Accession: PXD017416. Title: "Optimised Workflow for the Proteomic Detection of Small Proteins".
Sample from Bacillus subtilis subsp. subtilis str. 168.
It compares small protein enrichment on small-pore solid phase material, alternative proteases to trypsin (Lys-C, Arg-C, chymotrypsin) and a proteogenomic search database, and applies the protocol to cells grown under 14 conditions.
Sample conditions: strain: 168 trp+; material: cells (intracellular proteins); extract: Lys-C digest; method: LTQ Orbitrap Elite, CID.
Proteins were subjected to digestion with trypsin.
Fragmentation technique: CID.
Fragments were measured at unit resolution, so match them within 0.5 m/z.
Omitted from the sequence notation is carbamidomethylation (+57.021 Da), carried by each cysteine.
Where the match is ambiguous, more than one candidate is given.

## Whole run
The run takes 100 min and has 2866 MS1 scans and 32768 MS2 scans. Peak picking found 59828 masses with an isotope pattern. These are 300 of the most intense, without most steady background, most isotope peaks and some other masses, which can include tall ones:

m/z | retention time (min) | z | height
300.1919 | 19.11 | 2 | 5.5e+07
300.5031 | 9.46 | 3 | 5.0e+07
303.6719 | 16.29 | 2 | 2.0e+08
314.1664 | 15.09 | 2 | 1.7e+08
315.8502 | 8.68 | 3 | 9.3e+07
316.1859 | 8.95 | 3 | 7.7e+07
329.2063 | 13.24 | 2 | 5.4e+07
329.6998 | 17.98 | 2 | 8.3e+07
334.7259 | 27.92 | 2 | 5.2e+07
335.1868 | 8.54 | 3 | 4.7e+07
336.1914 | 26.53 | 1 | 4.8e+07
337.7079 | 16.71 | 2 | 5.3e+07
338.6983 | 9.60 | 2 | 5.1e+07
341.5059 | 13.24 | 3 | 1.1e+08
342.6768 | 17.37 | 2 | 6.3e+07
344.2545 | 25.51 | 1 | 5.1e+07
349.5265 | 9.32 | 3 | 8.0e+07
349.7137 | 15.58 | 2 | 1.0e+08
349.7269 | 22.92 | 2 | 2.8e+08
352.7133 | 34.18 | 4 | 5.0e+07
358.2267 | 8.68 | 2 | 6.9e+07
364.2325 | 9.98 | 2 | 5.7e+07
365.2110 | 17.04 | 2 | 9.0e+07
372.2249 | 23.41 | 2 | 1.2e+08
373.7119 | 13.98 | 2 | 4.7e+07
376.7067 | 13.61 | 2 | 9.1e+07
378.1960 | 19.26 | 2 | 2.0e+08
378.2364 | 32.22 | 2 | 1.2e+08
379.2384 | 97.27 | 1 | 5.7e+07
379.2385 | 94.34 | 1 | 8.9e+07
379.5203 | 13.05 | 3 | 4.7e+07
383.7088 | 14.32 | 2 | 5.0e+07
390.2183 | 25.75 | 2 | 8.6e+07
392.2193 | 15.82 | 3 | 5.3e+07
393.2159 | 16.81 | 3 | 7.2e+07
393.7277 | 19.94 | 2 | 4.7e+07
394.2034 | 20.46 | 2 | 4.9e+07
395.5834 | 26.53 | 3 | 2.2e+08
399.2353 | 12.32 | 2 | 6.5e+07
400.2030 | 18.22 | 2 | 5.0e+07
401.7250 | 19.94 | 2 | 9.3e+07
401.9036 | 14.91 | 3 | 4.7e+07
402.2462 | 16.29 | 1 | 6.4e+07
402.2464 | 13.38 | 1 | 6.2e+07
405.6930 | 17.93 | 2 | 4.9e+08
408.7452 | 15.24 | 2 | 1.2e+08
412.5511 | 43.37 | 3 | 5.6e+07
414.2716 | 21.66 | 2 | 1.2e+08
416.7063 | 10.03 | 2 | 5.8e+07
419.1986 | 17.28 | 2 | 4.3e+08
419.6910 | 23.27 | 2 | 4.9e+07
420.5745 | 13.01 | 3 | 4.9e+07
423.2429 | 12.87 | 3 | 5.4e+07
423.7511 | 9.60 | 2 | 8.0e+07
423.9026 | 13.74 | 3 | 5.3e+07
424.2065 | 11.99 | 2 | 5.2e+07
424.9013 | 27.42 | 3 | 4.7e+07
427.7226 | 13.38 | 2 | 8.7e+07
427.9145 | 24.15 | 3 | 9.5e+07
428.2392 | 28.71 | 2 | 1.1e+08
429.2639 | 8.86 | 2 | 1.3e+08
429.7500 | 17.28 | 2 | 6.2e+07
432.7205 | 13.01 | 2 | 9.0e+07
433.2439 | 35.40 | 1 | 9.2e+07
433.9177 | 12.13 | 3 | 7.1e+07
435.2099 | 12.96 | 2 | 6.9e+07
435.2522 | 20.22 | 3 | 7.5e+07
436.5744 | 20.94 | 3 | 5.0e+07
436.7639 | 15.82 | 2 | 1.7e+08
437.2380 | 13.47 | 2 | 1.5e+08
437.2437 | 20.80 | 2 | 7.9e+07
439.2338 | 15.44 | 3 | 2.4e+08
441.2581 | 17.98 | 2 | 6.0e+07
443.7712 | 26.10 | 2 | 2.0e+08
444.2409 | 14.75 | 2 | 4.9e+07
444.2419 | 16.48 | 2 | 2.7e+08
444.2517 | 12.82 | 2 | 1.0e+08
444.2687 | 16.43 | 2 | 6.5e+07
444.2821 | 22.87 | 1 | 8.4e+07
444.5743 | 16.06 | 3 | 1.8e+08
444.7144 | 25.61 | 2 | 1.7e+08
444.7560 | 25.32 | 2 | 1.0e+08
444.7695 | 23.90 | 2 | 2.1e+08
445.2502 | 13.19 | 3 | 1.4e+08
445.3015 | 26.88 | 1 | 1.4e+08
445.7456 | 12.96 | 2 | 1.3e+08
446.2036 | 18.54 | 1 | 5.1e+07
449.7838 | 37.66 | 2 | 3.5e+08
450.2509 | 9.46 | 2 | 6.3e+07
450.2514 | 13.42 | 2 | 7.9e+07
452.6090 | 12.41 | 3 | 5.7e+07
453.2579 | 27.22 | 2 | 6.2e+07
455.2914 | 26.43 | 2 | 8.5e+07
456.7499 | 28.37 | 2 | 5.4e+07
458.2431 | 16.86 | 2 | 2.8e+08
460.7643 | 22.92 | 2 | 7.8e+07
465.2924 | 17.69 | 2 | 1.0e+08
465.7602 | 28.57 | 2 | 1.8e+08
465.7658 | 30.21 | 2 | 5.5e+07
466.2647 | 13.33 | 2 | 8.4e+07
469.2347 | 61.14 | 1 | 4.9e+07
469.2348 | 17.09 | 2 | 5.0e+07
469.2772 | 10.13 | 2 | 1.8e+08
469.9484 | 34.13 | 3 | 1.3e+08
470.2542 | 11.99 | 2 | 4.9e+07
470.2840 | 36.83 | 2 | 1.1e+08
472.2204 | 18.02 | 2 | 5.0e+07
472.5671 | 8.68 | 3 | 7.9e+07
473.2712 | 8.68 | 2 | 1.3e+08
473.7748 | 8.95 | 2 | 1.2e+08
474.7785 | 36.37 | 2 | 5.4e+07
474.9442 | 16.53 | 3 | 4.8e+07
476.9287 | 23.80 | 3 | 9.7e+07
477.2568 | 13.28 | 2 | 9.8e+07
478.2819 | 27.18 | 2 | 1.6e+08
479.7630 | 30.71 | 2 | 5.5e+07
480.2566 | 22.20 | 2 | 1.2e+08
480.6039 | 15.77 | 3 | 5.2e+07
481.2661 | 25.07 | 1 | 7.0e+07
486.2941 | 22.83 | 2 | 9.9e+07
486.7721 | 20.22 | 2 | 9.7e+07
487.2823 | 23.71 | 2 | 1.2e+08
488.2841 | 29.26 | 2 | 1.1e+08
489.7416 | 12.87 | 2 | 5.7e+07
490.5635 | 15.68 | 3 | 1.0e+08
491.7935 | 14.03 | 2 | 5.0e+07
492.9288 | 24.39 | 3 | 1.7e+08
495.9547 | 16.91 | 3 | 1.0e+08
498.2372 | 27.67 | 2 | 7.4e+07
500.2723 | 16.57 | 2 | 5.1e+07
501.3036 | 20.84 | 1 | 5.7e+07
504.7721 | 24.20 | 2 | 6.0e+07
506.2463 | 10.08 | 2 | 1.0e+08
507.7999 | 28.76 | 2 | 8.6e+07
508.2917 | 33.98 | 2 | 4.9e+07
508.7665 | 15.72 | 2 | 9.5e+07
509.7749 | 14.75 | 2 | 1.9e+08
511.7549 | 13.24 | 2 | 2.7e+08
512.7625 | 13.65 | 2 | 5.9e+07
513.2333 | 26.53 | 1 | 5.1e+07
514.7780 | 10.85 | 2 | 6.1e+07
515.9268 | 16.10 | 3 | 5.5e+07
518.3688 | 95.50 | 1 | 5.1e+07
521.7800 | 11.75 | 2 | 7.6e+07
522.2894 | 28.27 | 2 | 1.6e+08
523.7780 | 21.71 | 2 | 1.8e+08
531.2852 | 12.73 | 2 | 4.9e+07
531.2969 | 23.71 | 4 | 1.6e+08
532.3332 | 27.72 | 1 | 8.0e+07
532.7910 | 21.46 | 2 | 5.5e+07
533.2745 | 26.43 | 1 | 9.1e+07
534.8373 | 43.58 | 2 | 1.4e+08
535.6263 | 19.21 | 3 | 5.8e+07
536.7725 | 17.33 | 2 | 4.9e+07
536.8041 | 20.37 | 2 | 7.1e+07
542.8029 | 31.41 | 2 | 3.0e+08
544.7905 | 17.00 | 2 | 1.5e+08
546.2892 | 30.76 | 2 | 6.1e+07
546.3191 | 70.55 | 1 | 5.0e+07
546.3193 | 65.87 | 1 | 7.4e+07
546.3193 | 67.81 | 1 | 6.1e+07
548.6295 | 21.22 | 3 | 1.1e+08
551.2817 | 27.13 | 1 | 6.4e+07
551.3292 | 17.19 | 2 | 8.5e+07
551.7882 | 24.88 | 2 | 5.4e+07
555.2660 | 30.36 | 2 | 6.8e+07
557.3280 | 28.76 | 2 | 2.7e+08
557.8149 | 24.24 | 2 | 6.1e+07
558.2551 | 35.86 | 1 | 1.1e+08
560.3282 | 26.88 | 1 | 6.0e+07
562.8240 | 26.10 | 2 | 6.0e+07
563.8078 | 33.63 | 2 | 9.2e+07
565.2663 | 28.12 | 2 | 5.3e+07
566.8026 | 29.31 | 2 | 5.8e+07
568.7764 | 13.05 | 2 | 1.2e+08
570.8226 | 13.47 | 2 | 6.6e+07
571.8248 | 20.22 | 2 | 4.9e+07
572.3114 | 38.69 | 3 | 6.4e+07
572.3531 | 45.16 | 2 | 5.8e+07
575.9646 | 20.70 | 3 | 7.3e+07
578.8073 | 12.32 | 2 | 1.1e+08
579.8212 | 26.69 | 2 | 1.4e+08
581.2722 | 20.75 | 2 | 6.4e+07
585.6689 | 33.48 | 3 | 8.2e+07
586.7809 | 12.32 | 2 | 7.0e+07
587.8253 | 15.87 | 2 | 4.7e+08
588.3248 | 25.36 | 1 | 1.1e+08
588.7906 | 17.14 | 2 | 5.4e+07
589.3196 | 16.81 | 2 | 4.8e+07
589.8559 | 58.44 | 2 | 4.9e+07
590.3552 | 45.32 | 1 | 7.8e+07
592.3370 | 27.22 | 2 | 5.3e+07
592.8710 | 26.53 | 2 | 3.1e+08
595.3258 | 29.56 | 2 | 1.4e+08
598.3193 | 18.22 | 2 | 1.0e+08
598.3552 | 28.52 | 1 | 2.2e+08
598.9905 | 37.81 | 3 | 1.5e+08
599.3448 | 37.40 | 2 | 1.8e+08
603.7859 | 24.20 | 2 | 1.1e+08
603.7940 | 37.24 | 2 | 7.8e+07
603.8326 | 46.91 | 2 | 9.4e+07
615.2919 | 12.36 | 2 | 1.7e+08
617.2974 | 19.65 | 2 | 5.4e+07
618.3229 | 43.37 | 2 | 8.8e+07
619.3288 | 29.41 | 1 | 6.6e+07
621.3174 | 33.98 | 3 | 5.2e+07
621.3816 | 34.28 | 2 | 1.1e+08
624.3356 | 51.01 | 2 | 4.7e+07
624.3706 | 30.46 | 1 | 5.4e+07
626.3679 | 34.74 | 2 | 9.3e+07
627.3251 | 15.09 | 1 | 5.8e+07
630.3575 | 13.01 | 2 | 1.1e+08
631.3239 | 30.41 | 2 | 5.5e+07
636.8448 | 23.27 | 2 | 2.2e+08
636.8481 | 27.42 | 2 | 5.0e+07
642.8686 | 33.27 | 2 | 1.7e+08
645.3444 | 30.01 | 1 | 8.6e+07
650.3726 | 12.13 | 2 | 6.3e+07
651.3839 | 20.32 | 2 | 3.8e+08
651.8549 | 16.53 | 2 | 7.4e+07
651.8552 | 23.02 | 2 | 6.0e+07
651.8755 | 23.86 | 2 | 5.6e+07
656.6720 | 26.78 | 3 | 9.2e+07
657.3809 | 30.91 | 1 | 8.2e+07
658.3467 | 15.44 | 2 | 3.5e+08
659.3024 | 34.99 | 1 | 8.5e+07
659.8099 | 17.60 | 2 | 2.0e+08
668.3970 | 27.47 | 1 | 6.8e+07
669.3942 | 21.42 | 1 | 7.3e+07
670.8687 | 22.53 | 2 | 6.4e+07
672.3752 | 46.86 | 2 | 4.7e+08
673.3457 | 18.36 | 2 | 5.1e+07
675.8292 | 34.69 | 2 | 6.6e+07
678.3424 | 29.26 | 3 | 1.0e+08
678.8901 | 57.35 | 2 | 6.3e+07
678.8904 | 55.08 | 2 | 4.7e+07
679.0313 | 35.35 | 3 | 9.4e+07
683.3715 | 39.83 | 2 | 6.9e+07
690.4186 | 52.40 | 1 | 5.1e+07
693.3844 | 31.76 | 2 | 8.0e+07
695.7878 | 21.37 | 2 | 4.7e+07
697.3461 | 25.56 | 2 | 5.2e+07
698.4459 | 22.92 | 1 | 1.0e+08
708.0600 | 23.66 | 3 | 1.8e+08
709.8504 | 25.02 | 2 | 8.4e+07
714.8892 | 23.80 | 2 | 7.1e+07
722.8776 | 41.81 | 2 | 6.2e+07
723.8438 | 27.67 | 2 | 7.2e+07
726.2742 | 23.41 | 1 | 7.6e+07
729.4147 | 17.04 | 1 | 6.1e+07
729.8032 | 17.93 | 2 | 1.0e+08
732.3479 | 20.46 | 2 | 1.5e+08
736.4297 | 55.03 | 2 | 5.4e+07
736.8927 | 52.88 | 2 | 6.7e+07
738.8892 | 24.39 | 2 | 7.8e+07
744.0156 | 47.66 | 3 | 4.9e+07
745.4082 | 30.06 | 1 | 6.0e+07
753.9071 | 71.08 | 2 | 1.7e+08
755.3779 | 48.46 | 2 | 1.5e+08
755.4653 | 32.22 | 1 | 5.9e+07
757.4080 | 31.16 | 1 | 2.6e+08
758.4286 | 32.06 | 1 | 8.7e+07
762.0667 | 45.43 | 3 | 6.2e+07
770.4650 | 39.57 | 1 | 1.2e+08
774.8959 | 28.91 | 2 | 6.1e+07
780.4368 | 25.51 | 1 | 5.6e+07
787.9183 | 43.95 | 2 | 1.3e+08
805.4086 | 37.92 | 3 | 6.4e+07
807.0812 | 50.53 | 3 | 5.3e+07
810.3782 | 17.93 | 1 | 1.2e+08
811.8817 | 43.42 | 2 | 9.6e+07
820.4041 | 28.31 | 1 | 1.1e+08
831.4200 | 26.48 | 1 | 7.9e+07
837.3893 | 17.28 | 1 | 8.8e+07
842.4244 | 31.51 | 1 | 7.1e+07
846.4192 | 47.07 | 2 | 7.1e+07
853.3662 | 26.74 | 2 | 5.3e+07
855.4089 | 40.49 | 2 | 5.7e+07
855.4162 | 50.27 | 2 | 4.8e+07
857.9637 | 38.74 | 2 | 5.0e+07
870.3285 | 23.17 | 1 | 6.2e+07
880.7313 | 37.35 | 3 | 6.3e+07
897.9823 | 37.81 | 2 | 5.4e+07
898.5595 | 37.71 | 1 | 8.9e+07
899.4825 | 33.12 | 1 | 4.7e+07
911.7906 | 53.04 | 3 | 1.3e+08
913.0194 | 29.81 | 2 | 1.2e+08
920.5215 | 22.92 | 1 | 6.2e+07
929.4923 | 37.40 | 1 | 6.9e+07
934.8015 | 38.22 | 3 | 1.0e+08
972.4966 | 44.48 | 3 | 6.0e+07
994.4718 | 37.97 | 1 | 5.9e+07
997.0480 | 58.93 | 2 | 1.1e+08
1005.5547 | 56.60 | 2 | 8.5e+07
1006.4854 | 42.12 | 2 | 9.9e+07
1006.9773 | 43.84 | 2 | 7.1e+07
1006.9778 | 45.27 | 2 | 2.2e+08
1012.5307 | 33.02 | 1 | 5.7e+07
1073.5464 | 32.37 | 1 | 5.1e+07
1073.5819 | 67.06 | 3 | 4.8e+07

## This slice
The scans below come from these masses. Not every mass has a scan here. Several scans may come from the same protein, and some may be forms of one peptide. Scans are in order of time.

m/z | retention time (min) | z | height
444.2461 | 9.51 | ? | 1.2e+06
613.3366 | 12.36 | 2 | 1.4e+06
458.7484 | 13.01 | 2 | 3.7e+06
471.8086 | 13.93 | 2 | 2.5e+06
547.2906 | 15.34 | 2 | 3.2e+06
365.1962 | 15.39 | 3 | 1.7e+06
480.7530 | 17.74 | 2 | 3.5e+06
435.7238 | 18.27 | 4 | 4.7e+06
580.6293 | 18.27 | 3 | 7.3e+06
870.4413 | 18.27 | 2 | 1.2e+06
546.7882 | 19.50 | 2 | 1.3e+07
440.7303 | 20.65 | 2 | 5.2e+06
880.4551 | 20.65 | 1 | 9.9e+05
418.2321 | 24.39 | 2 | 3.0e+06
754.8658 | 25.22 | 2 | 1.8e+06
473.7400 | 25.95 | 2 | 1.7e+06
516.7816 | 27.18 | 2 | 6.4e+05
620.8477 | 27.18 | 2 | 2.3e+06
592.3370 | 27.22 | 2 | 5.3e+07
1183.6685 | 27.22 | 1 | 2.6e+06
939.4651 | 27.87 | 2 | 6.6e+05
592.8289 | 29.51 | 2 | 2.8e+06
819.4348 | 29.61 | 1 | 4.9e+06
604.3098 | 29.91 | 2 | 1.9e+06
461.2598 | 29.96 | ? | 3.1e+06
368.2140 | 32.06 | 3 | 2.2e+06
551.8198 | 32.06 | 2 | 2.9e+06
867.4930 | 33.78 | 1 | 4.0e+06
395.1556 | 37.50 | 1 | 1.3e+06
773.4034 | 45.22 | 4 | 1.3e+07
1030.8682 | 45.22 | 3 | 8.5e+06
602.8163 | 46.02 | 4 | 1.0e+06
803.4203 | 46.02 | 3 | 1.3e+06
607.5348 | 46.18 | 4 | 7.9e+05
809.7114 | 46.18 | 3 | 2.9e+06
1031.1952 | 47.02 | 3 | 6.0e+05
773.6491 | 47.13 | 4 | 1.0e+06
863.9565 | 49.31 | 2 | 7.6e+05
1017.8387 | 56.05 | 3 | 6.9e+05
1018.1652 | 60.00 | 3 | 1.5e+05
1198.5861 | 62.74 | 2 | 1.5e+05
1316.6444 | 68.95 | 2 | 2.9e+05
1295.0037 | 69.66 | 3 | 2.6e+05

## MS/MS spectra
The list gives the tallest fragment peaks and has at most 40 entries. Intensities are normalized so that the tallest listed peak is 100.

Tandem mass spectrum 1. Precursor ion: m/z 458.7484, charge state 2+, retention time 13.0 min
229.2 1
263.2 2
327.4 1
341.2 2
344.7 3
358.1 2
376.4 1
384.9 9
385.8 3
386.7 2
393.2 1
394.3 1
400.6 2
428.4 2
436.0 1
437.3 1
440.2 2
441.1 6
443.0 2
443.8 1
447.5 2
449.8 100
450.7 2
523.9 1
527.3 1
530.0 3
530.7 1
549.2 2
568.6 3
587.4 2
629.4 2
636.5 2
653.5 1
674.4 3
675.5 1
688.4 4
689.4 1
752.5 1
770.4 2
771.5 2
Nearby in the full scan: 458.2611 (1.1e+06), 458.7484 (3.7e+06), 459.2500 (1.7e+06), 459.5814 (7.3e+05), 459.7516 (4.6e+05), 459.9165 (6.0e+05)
Rank 1: EVTHGFVK 99%
Protein: General stress protein 13 (yugI, P80870)
What each peak is: 688.4 (y6); 344.7 (y6 2+); 449.8 (prec-H2O 2+); 689.4 (y6 isotope)

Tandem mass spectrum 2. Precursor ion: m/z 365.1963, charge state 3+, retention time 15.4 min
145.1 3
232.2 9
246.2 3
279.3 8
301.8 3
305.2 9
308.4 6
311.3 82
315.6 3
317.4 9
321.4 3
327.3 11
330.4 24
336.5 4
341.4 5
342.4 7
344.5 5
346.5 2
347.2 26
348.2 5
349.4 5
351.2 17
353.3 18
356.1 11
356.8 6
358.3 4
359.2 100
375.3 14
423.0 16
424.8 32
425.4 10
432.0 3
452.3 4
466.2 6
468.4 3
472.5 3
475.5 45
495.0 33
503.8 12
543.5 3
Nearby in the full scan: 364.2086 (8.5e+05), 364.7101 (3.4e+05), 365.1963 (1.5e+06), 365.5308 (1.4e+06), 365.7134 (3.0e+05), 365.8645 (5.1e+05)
Rank 1: SGTVRFVDGR 90%
Protein: Fructose-1,6-bisphosphatase class 2 (glpX, Q03224)
What each peak is: 232.2 (y2 +GR); 347.2 (y3 +D); 375.3 (y6 2+ +RFV); 424.8 (y7 2+ +V); 475.5 (y8 2+ +T); 317.4 (y8 3+); 503.8 (y9 2+ +G); 145.1 (b2 +SG); 246.2 (b3 +T); 432.0 (b8 2+); 327.3 (b4-H2O); 423.0 (b8-H2O 2+); 359.2 (prec-H2O 3+)

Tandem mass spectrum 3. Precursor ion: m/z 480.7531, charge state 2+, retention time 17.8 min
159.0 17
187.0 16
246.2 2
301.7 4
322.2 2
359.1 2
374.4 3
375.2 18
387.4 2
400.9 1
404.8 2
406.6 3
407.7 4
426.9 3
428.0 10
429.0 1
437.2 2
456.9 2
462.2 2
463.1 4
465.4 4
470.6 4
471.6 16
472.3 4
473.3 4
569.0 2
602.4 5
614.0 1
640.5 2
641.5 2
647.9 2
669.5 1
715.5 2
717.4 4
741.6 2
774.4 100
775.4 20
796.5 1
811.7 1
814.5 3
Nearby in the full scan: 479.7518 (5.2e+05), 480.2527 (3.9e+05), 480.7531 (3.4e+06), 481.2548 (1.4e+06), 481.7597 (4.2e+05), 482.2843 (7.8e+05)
Rank 1: SVGDEVQVK 99%
Protein: General stress protein 13 (yugI, P80870)
What each peak is: 246.2 (y2 +VK); 374.4 (y3 +Q); 602.4 (y5 +EV); 301.7 (y5 2+); 717.4 (y6 +D); 774.4 (y7 +G); 187.0 (b2 +SV); 715.5 (b7); 814.5 (b8 +V); 159.0 (a2); 471.6 (prec-H2O 2+); 775.4 (y7 isotope)

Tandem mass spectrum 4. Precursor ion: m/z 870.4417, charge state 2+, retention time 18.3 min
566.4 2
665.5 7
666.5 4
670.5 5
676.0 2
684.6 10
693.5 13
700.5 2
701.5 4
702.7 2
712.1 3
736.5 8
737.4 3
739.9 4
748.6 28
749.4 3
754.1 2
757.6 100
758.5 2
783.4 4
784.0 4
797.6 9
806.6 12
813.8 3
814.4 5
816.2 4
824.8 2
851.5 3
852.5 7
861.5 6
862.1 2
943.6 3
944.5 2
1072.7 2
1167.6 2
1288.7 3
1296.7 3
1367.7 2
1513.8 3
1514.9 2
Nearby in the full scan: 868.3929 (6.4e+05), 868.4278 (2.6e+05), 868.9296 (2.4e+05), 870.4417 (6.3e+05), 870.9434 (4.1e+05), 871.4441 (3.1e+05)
Rank 1: LLPQSEEEITRCHK 99%
Protein: Fructose-1,6-bisphosphatase class 2 (glpX, Q03224)
What each peak is: 701.5 (y5); 814.4 (y6 +I); 943.6 (y7 +E); 1072.7 (y8 +E); 1288.7 (y10 +SE); 1513.8 (y12 +PQ); 757.6 (y12 2+); 1296.7 (b11); 684.6 (y5-NH3); 748.6 (y12-H2O 2+); 861.5 (prec-H2O 2+); 1514.9 (y12 isotope)

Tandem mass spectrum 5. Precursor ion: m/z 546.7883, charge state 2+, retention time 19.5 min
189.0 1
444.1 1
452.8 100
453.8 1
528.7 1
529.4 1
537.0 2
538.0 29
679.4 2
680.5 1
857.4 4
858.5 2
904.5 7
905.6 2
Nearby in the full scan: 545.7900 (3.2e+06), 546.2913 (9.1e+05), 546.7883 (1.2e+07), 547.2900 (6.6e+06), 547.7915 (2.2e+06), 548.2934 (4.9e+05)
Rank 1: STPQGFNTLK 60%; or anything else 40%
Protein: General stress protein 13 (yugI, P80870), if the peptide is right
What each peak is: 679.4 (y6); 904.5 (y8 +PQ); 452.8 (y8 2+); 538.0 (prec-H2O 2+); 905.6 (y8 isotope)

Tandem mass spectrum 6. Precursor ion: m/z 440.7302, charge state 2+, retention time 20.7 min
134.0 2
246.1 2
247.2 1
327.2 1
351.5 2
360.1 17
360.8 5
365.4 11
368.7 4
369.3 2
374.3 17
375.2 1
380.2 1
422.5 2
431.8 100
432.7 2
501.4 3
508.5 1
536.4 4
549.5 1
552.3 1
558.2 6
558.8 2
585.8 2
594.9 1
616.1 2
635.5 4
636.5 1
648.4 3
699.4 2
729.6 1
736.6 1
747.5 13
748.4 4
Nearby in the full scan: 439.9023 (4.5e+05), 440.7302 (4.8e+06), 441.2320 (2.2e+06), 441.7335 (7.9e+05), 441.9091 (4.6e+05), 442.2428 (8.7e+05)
Rank 1: SGTVRFVD 99%
Protein: Fructose-1,6-bisphosphatase class 2 (glpX, Q03224)
What each peak is: 380.2 (y3 +FVD); 536.4 (y4 +R); 635.5 (y5 +V); 368.7 (y6 2+ +T); 246.1 (b3 +SGT); 501.4 (b5 +VR); 648.4 (b6 +F); 747.5 (b7 +V); 374.3 (b7 2+); 360.1 (y6-H2O 2+); 365.4 (b7-H2O 2+); 431.8 (prec-H2O 2+); 636.5 (y5 isotope); 748.4 (b7 isotope)

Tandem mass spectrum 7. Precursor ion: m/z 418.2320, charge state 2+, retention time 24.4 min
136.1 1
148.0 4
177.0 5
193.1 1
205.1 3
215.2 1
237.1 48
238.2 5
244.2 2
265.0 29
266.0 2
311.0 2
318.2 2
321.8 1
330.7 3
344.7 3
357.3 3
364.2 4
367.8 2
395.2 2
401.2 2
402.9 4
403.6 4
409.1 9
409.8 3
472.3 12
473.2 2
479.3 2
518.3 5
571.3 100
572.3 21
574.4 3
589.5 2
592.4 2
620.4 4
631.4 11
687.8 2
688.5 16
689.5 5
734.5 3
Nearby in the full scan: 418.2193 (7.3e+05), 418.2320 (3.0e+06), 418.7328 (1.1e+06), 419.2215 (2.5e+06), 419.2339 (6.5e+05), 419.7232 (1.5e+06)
Rank 1: TYVDIPK 99%
Protein: S-adenosylmethionine synthase (metK, P54419)
What each peak is: 244.2 (y2 +PK); 357.3 (y3 +I); 472.3 (y4 +D); 571.3 (y5 +V); 734.5 (y6 +Y); 367.8 (y6 2+); 265.0 (b2 +TY); 364.2 (b3 +V); 574.4 (b5-H2O); 237.1 (a2); 409.1 (prec-H2O 2+); 473.2 (y4 isotope); 572.3 (y5 isotope)

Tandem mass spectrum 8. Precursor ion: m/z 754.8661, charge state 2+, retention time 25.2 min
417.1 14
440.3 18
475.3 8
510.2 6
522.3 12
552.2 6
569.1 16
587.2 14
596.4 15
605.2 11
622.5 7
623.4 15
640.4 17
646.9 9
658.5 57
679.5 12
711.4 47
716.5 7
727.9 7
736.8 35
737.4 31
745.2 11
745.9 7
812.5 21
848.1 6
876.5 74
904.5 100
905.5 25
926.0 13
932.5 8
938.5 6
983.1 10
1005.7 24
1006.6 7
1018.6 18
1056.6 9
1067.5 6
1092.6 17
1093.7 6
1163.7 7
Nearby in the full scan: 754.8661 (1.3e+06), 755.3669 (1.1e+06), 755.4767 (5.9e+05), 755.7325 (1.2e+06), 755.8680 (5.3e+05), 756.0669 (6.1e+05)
Rank 1: SEEASTPQGFNTLK 99%
Protein: General stress protein 13 (yugI, P80870)
What each peak is: 475.3 (y4); 622.5 (y5 +F); 679.5 (y6 +G); 904.5 (y8 +PQ); 1005.7 (y9 +T); 1092.6 (y10 +S); 1163.7 (y11 +A); 646.9 (y12 2+ +E); 711.4 (y13 2+ +E); 417.1 (b4); 605.2 (b6 +ST); 587.2 (b6-H2O); 745.9 (prec-H2O 2+); 905.5 (y8 isotope); 1006.6 (y9 isotope); 1093.7 (y10 isotope)

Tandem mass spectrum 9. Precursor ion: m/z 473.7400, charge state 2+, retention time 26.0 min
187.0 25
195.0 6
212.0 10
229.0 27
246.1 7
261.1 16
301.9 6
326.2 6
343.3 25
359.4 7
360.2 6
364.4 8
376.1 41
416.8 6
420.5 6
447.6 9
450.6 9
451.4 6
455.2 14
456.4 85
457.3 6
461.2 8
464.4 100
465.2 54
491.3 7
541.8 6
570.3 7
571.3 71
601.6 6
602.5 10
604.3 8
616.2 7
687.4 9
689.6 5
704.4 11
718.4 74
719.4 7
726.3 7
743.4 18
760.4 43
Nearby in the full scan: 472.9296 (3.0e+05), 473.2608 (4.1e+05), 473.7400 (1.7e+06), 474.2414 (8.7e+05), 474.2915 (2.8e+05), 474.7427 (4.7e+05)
Rank 1: NNFDLRPA 99%
Protein: S-adenosylmethionine synthase (metK, P54419)
What each peak is: 187.0 (y2 +PA); 343.3 (y3 +R); 456.4 (y4 +L); 571.3 (y5 +D); 718.4 (y6 +F); 416.8 (y7 2+ +N); 229.0 (b2 +NN); 376.1 (b3 +F); 491.3 (b4 +D); 604.3 (b5 +L); 760.4 (b6 +R); 326.2 (y3-NH3); 212.0 (b2-NH3); 743.4 (b6-NH3); 464.4 (prec-H2O 2+); 457.3 (y4 isotope); 719.4 (y6 isotope)

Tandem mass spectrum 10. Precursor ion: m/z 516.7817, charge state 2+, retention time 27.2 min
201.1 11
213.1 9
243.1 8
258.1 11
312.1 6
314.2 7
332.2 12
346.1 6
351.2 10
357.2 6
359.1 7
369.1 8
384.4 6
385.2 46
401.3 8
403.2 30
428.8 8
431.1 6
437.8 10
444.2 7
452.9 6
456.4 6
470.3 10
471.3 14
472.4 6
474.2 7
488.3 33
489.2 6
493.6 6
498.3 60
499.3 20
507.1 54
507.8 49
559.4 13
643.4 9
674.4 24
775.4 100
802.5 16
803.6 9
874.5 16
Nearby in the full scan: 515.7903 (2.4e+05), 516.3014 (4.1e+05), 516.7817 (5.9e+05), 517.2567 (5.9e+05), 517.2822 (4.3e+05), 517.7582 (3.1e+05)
Rank 1: TGVTDGELLK 80%; or anything else 20%
Protein: Fructose-1,6-bisphosphatase class 2 (glpX, Q03224), if the peptide is right
What each peak is: 559.4 (y5); 674.4 (y6 +D); 775.4 (y7 +T); 874.5 (y8 +V); 437.8 (y8 2+); 258.1 (b3 +TGV); 359.1 (b4 +T); 474.2 (b5 +D); 243.1 (y2-NH3); 428.8 (y8-H2O 2+)

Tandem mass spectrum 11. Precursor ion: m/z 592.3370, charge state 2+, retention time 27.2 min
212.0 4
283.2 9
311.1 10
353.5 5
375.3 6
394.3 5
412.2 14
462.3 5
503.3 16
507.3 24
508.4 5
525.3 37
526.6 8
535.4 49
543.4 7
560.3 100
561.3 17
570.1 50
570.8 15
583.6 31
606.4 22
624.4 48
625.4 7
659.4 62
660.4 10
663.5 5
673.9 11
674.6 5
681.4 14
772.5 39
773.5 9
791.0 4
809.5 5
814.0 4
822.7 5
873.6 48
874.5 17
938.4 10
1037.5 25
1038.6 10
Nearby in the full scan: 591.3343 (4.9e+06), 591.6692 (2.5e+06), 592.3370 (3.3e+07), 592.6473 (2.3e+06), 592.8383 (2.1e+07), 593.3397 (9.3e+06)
Rank 1: GGPVTLVGQEVK 99%
Protein: Thiol peroxidase (tpx, P80864)
What each peak is: 375.3 (y3 +EVK); 503.3 (y4 +Q); 560.3 (y5 +G); 659.4 (y6 +V); 772.5 (y7 +L); 873.6 (y8 +T); 535.4 (y10 2+ +PV); 212.0 (b3 +GGP); 311.1 (b4 +V); 412.2 (b5 +T); 525.3 (b6 +L); 624.4 (b7 +V); 681.4 (b8 +G); 809.5 (b9 +Q); 938.4 (b10 +E); 1037.5 (b11 +V); 543.4 (y5-NH3); 394.3 (b5-H2O); 507.3 (b6-H2O); 606.4 (b7-H2O); 663.5 (b8-H2O); 283.2 (a4); 583.6 (prec-H2O 2+); 508.4 (b6-H2O isotope); 561.3 (y5 isotope); 625.4 (b7 isotope); 660.4 (y6 isotope); 773.5 (y7 isotope); 874.5 (y8 isotope); 1038.6 (b11 isotope)

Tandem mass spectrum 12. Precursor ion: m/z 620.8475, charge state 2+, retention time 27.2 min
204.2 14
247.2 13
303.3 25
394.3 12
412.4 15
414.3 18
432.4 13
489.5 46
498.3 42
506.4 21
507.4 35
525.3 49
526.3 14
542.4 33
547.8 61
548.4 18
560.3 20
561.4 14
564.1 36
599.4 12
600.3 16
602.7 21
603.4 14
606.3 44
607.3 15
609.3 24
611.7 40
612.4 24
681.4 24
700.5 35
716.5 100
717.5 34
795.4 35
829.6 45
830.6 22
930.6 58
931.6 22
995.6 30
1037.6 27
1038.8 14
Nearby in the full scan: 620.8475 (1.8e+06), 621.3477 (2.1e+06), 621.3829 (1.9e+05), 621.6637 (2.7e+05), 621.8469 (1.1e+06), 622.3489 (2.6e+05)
Rank 1: unassigned

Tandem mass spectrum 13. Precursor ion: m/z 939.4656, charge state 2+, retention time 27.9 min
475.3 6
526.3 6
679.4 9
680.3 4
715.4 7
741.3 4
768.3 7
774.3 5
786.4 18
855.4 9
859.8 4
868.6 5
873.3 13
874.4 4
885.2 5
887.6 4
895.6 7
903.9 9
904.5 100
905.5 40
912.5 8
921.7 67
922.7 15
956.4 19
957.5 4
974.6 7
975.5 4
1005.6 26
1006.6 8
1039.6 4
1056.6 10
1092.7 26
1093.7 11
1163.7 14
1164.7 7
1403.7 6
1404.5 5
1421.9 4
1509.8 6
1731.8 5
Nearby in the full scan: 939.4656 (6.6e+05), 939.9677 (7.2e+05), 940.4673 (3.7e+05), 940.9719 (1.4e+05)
Relative to scan 8, this peptide measures about 369.20 Da heavier. The peaks in common include scan 8's y4, y6, y8, y9, y10 and y11. Moved by the same mass: scan 8's b4 to 786.4 (b8 here), b6 to 974.6 (b10 here).
Rank 1: AAQVSEEASTPQGFNTLK 99%
Protein: General stress protein 13 (yugI, P80870)
What each peak is: 475.3 (y4); 679.4 (y6 +GF); 904.5 (y8 +PQ); 1005.6 (y9 +T); 1092.7 (y10 +S); 1163.7 (y11 +A); 1421.9 (y13 +EE); 868.6 (y16 2+ +QVS); 903.9 (y17 2+ +A); 715.4 (b7); 786.4 (b8 +A); 873.3 (b9 +S); 974.6 (b10 +T); 1731.8 (b17); 887.6 (y8-NH3); 768.3 (b8-H2O); 855.4 (b9-H2O); 956.4 (b10-H2O); 680.3 (y6 isotope); 874.4 (b9 isotope); 905.5 (y8 isotope); 975.5 (b10 isotope); 1006.6 (y9 isotope); 1093.7 (y10 isotope); 1164.7 (y11 isotope)

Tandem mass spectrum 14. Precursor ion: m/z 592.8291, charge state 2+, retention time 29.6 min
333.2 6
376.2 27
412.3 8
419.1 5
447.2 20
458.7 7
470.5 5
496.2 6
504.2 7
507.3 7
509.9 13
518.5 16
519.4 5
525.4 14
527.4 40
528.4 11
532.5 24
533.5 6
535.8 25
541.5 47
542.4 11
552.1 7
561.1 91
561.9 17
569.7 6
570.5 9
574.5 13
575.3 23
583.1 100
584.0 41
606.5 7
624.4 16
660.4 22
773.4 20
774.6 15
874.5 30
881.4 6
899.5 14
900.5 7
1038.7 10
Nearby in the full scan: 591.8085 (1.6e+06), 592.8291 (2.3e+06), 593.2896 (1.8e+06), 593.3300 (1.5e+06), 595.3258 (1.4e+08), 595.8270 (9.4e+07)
Against scan 11, this peptide measures about 0.98 Da heavier. Recurring here: that scan's b5, b6, b7 and y10 2+.
Rank 1: GGPVTLVGQ(deam)EVK 80%; or anything else 20%
Protein: Thiol peroxidase (tpx, P80864), if the peptide is right
What each peak is: 504.2 (y4); 561.1 (y5 +G); 660.4 (y6 +V); 773.4 (y7 +L); 874.5 (y8 +T); 535.8 (y10 2+ +PV); 412.3 (b5); 525.4 (b6 +L); 624.4 (b7 +V); 1038.7 (b11); 507.3 (b6-H2O); 606.5 (b7-H2O)

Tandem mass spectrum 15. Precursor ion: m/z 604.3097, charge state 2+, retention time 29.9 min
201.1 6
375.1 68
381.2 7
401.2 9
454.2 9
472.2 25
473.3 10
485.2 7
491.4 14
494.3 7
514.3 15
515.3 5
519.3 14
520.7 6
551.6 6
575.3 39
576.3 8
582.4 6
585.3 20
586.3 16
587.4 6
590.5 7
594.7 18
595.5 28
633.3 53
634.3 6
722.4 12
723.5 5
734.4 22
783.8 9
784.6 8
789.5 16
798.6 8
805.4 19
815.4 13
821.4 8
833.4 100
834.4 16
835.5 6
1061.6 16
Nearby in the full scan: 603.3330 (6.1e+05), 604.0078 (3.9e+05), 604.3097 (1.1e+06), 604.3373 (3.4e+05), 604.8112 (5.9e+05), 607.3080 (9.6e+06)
Rank 1: RDVFDTVPMK 70%; or anything else 30%
Protein: Fructose-1,6-bisphosphatase class 2 (glpX, Q03224), if the peptide is right
What each peak is: 375.1 (y3 +PMK); 575.3 (y5 +TV); 633.3 (b5); 734.4 (b6 +T); 833.4 (b7 +V); 1061.6 (b9 +PM); 815.4 (b7-H2O); 805.4 (a7); 595.5 (prec-H2O 2+); 576.3 (y5 isotope); 634.3 (b5 isotope); 834.4 (b7 isotope)

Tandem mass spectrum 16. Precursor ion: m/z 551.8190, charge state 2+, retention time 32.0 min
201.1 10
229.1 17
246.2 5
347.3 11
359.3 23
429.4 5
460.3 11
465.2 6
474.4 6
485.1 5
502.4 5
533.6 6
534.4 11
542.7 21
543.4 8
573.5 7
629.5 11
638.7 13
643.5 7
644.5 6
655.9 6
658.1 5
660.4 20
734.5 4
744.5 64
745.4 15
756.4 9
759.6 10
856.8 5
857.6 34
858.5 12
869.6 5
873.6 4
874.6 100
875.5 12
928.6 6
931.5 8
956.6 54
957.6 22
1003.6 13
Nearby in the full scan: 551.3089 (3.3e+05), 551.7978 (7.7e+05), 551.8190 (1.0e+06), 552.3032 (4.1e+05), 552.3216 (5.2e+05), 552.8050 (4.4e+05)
Rank 1: VLRMEDLVK 99%
Protein: Fructose-1,6-bisphosphatase class 2 (glpX, Q03224)
What each peak is: 246.2 (y2 +VK); 359.3 (y3 +L); 474.4 (y4 +D); 734.5 (y6 +ME); 1003.6 (y8 +LR); 502.4 (y8 2+); 629.5 (b5); 744.5 (b6 +D); 857.6 (b7 +L); 429.4 (b7 2+); 956.6 (b8 +V); 873.6 (y7-NH3); 928.6 (a8); 542.7 (prec-H2O 2+); 745.4 (b6 isotope); 858.5 (b7 isotope); 957.6 (b8 isotope)

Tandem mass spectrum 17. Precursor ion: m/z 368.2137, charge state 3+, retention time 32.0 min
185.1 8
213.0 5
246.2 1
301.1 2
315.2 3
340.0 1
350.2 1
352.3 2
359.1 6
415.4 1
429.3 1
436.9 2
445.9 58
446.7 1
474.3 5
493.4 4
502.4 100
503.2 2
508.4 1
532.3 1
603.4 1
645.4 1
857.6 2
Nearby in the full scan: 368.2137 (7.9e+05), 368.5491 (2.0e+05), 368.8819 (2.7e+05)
Rank 1: VLRMEDLVK 99%
Protein: Fructose-1,6-bisphosphatase class 2 (glpX, Q03224)
What each peak is: 474.3 (y4); 603.4 (y5 +E); 445.9 (y7 2+ +RM); 502.4 (y8 2+ +L); 213.0 (b2 +VL); 315.2 (b5 2+ +RME); 436.9 (y7-H2O 2+); 493.4 (y8-H2O 2+)

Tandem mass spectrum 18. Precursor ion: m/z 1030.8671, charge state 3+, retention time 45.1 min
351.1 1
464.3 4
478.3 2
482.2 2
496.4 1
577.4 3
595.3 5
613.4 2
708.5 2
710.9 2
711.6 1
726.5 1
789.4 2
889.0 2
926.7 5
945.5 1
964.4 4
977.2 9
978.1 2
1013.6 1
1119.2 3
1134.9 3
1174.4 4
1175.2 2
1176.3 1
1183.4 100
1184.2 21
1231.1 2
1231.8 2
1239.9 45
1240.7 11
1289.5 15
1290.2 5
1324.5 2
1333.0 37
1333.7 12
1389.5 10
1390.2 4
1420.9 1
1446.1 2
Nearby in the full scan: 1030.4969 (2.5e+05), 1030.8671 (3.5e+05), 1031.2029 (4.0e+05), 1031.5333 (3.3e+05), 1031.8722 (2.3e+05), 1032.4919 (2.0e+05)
Rank 1: VTIISVIPSIDTGVCDAQTRRFNEEAAK 90%
Protein: Thiol peroxidase (tpx, P80864)
What each peak is: 1134.9 (y20 2+); 1183.4 (y21 2+ +P); 1289.5 (y23 2+ +VI); 1333.0 (y24 2+ +S); 1389.5 (y25 2+ +I); 1446.1 (y26 2+ +I); 613.4 (b6); 726.5 (b7 +I); 595.3 (b6-H2O); 977.2 (y17 2+ or b19-H2O 2+); 1239.9 (y22 2+ or b12)

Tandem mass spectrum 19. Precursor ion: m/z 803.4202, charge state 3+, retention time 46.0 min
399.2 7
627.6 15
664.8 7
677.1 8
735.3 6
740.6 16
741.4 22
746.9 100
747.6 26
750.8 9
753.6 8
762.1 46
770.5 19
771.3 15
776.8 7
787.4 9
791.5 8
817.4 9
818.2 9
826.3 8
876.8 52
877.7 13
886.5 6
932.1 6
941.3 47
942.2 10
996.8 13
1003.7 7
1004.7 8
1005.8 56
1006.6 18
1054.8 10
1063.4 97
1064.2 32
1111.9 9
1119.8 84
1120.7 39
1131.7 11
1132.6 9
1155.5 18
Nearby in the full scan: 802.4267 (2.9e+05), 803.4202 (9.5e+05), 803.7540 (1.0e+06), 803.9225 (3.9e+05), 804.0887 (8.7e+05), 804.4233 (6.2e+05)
Rank 1: VALDEETQGLVHISEVTHGFVK 99%
Protein: General stress protein 13 (yugI, P80870)
What each peak is: 787.4 (y7); 1003.7 (y9 +SE); 627.6 (y11 2+ +HI); 677.1 (y12 2+ +V); 762.1 (y14 2+ +GL); 826.3 (y15 2+ +Q); 876.8 (y16 2+ +T); 941.3 (y17 2+ +E); 1005.8 (y18 2+ +E); 1063.4 (y19 2+ +D); 1119.8 (y20 2+ +L); 399.2 (b4); 886.5 (b8); 1155.5 (b11 +GLV); 1131.7 (b21 2+); 932.1 (y17-H2O 2+); 746.9 (b14 2+ or y20 3+); 770.5 (y21 3+ or y7-NH3)

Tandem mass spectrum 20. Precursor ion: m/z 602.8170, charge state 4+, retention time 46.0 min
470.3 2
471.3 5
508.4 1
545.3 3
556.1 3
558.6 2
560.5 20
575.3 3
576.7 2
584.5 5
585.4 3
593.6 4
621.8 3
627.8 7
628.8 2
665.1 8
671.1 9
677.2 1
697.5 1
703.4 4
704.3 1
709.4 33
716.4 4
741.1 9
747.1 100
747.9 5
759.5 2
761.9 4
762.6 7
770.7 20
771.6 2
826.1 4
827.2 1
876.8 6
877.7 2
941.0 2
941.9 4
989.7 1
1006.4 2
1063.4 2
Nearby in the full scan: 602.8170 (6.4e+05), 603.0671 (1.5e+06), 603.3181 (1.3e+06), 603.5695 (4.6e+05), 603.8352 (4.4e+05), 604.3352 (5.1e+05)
Rank 1: VALDEETQGLVHISEVTHGFVK 99%
Protein: General stress protein 13 (yugI, P80870)
What each peak is: 761.9 (y14 2+); 826.1 (y15 2+ +Q); 671.1 (y18 3+ +EET); 709.4 (y19 3+ +D); 770.7 (y21 3+ +AL); 747.1 (b14 2+); 665.1 (y18-H2O 3+ or y18-NH3 3+)

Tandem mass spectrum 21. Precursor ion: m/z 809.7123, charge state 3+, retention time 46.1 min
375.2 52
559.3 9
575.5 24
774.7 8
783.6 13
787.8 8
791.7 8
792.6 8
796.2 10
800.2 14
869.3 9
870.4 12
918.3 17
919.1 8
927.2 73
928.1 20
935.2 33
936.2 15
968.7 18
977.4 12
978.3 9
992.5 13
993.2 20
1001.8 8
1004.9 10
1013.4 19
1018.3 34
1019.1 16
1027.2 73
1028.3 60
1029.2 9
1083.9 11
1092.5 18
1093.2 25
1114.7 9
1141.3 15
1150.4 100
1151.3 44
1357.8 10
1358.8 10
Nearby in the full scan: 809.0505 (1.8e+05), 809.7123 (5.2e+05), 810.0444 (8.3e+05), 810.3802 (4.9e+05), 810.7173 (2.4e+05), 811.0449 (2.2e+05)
Rank 1: KDEADEAATSAMRDVFDTVPMK 99%
Protein: Fructose-1,6-bisphosphatase class 2 (glpX, Q03224)
What each peak is: 375.2 (y3 +PMK); 575.5 (y5 +TV); 870.4 (y16 2+); 935.2 (y17 2+ +E); 992.5 (y18 2+ +D); 1092.5 (y20 2+ +EA); 1150.4 (y21 2+ +D); 559.3 (b5); 1018.3 (b10); 796.2 (b15 2+); 869.3 (b16 2+ +F); 927.2 (b17 2+ +D); 977.4 (b18 2+ +T); 1027.2 (b19 2+ +V); 968.7 (b18-H2O 2+ or b18-NH3 2+); 1083.9 (y20-NH3 2+ or y20-H2O 2+); 1141.3 (b21 2+ or y21-H2O 2+); 1019.1 (b10 isotope)

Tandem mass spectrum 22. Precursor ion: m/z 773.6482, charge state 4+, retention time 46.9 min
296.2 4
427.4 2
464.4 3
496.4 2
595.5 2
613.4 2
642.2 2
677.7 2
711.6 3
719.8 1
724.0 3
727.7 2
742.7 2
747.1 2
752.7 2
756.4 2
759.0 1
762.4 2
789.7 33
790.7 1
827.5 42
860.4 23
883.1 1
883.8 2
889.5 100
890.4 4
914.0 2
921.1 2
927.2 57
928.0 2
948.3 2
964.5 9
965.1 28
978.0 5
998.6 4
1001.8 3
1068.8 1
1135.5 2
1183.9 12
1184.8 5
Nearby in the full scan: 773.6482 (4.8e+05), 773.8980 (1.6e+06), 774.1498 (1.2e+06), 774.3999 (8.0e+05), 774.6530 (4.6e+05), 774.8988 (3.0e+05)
Rank 1: VTIISVIPSIDTGVCDAQ(deam)TRRFNEEAAK 35%; or VTIISVIPSIDTGVCDAQTR(cit)RFNEEAAK 25%; or VTIISVIPSIDTGVCDAQTRRFN(deam)EEAAK 15%; or VTIISVIPSIDTGVCDAQTRR(cit)FNEEAAK 10%; or anything else 15%
Protein: Thiol peroxidase (tpx, P80864)
What each peak is for the first candidate: 964.5 (y8); 711.6 (y12 2+); 1183.9 (y21 2+); 789.7 (y21 3+); 860.4 (y23 3+ +VI); 762.4 (b21 3+); 296.2 (b3-H2O); 595.5 (b6-H2O); 889.5 (y24 3+ or y15-H2O 2+)

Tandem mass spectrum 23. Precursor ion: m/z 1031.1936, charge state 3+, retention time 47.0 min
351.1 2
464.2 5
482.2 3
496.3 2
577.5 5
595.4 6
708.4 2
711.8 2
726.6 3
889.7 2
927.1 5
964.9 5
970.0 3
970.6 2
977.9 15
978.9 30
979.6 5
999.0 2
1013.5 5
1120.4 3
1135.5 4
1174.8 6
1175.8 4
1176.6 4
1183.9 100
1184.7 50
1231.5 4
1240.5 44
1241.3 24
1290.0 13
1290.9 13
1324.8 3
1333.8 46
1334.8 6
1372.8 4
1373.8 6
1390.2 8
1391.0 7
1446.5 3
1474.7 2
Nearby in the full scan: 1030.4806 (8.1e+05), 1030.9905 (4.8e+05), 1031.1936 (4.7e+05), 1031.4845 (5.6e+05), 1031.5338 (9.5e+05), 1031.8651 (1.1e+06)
Rank 1: VTIISVIPSIDTGVCDAQ(deam)TRRFNEEAAK 30%; or VTIISVIPSIDTGVCDAQTRRFN(deam)EEAAK 30%; or VTIISVIPSIDTGVCDAQTR(cit)RFNEEAAK 15%; or VTIISVIPSIDTGVCDAQTRR(cit)FNEEAAK 10%; or anything else 15%
Protein: Thiol peroxidase (tpx, P80864)
What each peak is for the first candidate: 1183.9 (y21 2+); 1240.5 (y22 2+ +I); 1290.0 (y23 2+ +V); 1446.5 (y26 2+ +IIS); 726.6 (b7); 496.3 (b5-H2O); 595.4 (b6-H2O); 708.4 (b7-H2O); 977.9 (y17 2+ or b19-H2O 2+)

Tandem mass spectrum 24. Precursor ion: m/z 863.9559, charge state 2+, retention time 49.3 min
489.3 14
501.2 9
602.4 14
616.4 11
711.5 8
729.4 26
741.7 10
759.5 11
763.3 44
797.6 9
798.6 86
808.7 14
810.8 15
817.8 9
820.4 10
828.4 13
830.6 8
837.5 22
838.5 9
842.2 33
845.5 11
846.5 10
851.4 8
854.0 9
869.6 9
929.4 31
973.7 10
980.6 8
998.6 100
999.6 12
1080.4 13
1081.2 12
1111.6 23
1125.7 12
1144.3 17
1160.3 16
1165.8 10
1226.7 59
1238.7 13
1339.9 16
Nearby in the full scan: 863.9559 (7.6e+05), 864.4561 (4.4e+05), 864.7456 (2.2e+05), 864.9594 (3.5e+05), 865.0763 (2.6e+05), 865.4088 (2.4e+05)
Rank 1: AVGCIDIEAPVIDNLK 99%
Protein: Fructose-1,6-bisphosphatase class 2 (glpX, Q03224)
What each peak is: 489.3 (y4); 602.4 (y5 +I); 798.6 (y7 +PV); 869.6 (y8 +A); 998.6 (y9 +E); 1111.6 (y10 +I); 1226.7 (y11 +D); 1339.9 (y12 +I); 501.2 (b5); 616.4 (b6 +D); 729.4 (b7 +I); 929.4 (b9 +EA); 1125.7 (b11 +PV); 1238.7 (b12 +I); 980.6 (y9-H2O); 999.6 (y9 isotope)

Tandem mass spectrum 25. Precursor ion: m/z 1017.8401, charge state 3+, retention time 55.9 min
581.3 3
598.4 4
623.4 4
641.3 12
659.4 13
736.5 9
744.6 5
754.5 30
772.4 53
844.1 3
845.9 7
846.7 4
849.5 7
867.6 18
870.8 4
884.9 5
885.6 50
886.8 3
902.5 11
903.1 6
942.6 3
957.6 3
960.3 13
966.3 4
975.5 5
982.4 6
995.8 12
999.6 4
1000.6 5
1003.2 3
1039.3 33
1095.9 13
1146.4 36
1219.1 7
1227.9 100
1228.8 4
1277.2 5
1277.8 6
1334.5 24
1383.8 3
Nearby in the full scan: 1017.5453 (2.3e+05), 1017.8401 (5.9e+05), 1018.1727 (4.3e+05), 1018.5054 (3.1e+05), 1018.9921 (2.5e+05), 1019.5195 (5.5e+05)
Rank 1: LGDVNVYTISADLPFAQARWCGANGIDK 90%
Protein: Thiol peroxidase (tpx, P80864)
What each peak is: 902.5 (y16 2+); 960.3 (y17 2+ +D); 995.8 (y18 2+ +A); 1039.3 (y19 2+ +S); 1095.9 (y20 2+ +I); 1146.4 (y21 2+ +T); 1227.9 (y22 2+ +Y); 1277.2 (y23 2+ +V); 1334.5 (y24 2+ +N); 1383.8 (y25 2+ +V); 598.4 (b6); 975.5 (b9 +YTI); 581.3 (b6-NH3); 957.6 (b9-H2O)

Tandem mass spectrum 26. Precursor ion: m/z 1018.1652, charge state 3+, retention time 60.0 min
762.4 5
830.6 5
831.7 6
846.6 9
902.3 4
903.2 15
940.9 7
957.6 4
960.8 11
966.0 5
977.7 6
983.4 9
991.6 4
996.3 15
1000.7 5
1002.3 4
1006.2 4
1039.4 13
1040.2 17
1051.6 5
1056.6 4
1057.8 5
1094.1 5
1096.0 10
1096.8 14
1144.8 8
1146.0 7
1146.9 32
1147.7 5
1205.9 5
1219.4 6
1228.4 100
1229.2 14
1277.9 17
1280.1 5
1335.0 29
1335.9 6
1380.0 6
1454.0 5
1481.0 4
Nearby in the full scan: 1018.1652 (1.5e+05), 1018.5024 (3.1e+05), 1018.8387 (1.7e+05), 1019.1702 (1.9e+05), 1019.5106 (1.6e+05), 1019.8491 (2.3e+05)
Compared with scan 25, this peptide measures about 0.98 Da heavier. The peaks in common include scan 25's y17 2+, y19 2+, y20 2+ and y22 2+.
Rank 1: LGDVNVYTISADLPFAQARWCGAN(deam)GIDK 70%; or LGDVNVYTISADLPFAQ(deam)ARWCGANGIDK 15%; or anything else 15%
Protein: Thiol peroxidase (tpx, P80864)
What each peak is for the first candidate: 846.6 (y15 2+); 960.8 (y17 2+ +DL); 996.3 (y18 2+ +A); 1039.4 (y19 2+ +S); 1096.0 (y20 2+ +I); 1146.9 (y21 2+ +T); 1228.4 (y22 2+ +Y); 1277.9 (y23 2+ +V); 1335.0 (y24 2+ +N); 1454.0 (b27 2+); 957.6 (b9-H2O); 903.2 (y16 2+ or b17 2+)

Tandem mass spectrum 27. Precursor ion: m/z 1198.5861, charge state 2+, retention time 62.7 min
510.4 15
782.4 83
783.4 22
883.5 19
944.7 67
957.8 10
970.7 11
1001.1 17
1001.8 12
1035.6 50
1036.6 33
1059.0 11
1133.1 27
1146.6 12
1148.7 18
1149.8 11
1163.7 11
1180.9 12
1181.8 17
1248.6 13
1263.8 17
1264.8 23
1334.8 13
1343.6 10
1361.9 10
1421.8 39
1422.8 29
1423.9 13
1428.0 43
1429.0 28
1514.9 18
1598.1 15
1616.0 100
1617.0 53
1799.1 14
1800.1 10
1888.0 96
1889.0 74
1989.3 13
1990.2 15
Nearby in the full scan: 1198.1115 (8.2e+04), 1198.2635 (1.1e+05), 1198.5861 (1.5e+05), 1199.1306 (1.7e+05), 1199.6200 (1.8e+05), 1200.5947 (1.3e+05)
Rank 1: LGDVNVYTISADLPFAQARWC 90%
Protein: Thiol peroxidase (tpx, P80864)
What each peak is: 1035.6 (y8); 1148.7 (y9 +L); 1263.8 (y10 +D); 1334.8 (y11 +A); 1421.8 (y12 +S); 1799.1 (y15 +YTI); 1361.9 (b13); 1036.6 (y8 isotope); 1149.8 (y9 isotope); 1422.8 (y12 isotope); 1800.1 (y15 isotope)

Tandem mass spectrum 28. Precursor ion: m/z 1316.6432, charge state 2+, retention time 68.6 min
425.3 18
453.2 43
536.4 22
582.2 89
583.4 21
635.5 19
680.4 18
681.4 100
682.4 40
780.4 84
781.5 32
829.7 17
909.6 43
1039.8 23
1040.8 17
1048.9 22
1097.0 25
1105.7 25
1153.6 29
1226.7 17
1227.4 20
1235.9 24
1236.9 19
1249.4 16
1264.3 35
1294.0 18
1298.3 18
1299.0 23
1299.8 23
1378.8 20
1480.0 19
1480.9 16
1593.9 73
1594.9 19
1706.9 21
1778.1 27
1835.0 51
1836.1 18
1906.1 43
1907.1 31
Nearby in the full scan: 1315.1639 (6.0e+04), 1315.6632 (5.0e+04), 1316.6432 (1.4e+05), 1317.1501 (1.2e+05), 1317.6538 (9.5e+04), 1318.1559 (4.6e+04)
Rank 1: LINDGDVAGAINTAFDHTGVDILFGS 90%
Protein: Fructose-1,6-bisphosphatase class 2 (glpX, Q03224)
What each peak is: 536.4 (y5); 1378.8 (y13); 1480.0 (y14 +T); 1593.9 (y15 +N); 1706.9 (y16 +I); 1778.1 (y17 +A); 1835.0 (y18 +G); 1906.1 (y19 +A); 1039.8 (b11); 1153.6 (b12 +N); 1105.7 (b22 2+); 1235.9 (b24 2+ +LF); 1264.3 (b25 2+ +G); 780.4 (b8-H2O); 909.6 (b10-NH3); 1226.7 (b24-H2O 2+ or a13); 781.5 (b8-H2O isotope); 1040.8 (b11 isotope); 1480.9 (y14 isotope); 1594.9 (y15 isotope); 1836.1 (y18 isotope); 1907.1 (y19 isotope)

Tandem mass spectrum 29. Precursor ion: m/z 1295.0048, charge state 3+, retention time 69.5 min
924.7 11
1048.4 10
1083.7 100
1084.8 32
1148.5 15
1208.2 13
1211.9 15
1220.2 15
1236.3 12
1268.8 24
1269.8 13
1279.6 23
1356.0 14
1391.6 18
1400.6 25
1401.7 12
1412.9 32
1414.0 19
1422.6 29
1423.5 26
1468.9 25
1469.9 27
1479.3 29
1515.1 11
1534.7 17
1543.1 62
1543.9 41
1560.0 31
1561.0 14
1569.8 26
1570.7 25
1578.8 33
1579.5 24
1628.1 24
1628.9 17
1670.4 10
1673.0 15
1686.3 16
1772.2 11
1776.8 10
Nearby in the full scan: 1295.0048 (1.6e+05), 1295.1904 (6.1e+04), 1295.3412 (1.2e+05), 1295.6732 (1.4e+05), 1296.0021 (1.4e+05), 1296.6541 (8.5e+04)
Rank 1: LINDGDVAGAIN(deam)TAFDHTGVDILFGSGGAPEGVLSAVALK 40%; or anything else 60%
Protein: Fructose-1,6-bisphosphatase class 2 (glpX, Q03224), if the peptide is right
What each peak is: 1083.7 (y11); 1211.9 (y13 +GA); 1268.8 (y14 +G); 1356.0 (y15 +S); 1412.9 (y16 +G); 1560.0 (y17 +F); 1673.0 (y18 +L); 1148.5 (y24 2+); 1279.6 (y26 2+ +FD); 1479.3 (y30 2+); 1515.1 (y31 2+ +A); 1578.8 (y33 2+ +AG); 1686.3 (y35 2+ +DV); 1772.2 (y37 2+ +DG); 1236.3 (b24 2+); 1400.6 (b29 2+); 1084.8 (y11 isotope); 1269.8 (y14 isotope); 1414.0 (y16 isotope); 1561.0 (y17 isotope)

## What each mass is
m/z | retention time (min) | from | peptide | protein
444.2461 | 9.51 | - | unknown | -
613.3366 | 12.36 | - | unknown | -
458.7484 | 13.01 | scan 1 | EVTHGFVK | yugI
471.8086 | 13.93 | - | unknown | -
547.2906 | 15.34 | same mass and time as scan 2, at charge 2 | SGTVRFVDGR | glpX
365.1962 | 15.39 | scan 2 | SGTVRFVDGR | glpX
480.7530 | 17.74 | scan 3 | SVGDEVQVK | yugI
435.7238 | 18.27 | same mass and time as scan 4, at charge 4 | LLPQSEEEITRCHK | glpX
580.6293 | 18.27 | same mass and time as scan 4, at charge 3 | LLPQSEEEITRCHK | glpX
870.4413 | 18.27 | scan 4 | LLPQSEEEITRCHK | glpX
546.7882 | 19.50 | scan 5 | STPQGFNTLK (uncertain) | yugI, if the peptide is right
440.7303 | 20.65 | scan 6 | SGTVRFVD | glpX
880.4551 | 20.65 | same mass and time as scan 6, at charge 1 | SGTVRFVD | glpX
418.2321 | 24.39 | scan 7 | TYVDIPK | metK
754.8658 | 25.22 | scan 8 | SEEASTPQGFNTLK | yugI
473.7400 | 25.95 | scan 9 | NNFDLRPA | metK
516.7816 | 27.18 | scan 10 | TGVTDGELLK (uncertain) | glpX, if the peptide is right
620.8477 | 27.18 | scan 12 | unknown | -
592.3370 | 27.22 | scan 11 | GGPVTLVGQEVK | tpx
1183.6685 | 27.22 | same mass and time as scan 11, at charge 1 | GGPVTLVGQEVK | tpx
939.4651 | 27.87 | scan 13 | AAQVSEEASTPQGFNTLK | yugI
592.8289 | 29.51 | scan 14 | GGPVTLVGQ(deam)EVK (uncertain) | tpx, if the peptide is right
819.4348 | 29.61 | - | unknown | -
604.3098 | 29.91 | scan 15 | RDVFDTVPMK (uncertain) | glpX, if the peptide is right
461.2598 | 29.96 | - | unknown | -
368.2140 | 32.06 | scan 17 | VLRMEDLVK | glpX
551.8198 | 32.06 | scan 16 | VLRMEDLVK | glpX
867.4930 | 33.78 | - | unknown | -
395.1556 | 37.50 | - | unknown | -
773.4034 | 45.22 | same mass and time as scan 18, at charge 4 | VTIISVIPSIDTGVCDAQTRRFNEEAAK | tpx
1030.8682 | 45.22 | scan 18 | VTIISVIPSIDTGVCDAQTRRFNEEAAK | tpx
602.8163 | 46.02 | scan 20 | VALDEETQGLVHISEVTHGFVK | yugI
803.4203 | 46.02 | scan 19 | VALDEETQGLVHISEVTHGFVK | yugI
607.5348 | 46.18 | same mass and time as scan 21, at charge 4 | KDEADEAATSAMRDVFDTVPMK | glpX
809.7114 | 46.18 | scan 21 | KDEADEAATSAMRDVFDTVPMK | glpX
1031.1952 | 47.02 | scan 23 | VTIISVIPSIDTGVCDAQ(deam)TRRFNEEAAK (site uncertain) | tpx
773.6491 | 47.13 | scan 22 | VTIISVIPSIDTGVCDAQ(deam)TRRFNEEAAK (site uncertain) | tpx
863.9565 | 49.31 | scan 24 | AVGCIDIEAPVIDNLK | glpX
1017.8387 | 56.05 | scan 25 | LGDVNVYTISADLPFAQARWCGANGIDK | tpx
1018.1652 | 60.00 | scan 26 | LGDVNVYTISADLPFAQARWCGAN(deam)GIDK (site uncertain) | tpx
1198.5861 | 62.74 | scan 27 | LGDVNVYTISADLPFAQARWC | tpx
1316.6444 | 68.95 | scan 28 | LINDGDVAGAINTAFDHTGVDILFGS | glpX
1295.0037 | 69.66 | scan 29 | LINDGDVAGAIN(deam)TAFDHTGVDILFGSGGAPEGVLSAVALK (only a guess) | glpX, if the peptide is right

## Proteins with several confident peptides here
- Scans 1, 3, 8, 13, 19 and 20: 5 peptides of General stress protein 13 (yugI, P80870). These scans cover residues 25-46, 53-61 and 95-112 of its 130 residues. Scan 5 may belong here too.
- Scans 2, 4, 6, 16, 17, 21, 24 and 28: 7 peptides of Fructose-1,6-bisphosphatase class 2 (glpX, Q03224). These scans cover residues 29-50, 129-144, 183-208, 232-245, 253-261 and 299-308 of its 321 residues. Scans 10, 15 and 29 may belong here too.
- Scans 7 and 9: 2 peptides of S-adenosylmethionine synthase (metK, P54419). These scans cover residues 63-69 and 346-353 of its 400 residues.
- Scans 11, 18, 22, 23, 25, 26 and 27: 4 peptides of Thiol peroxidase (tpx, P80864). These scans cover residues 8-19 and 46-101 of its 167 residues. Scan 14 may belong here too.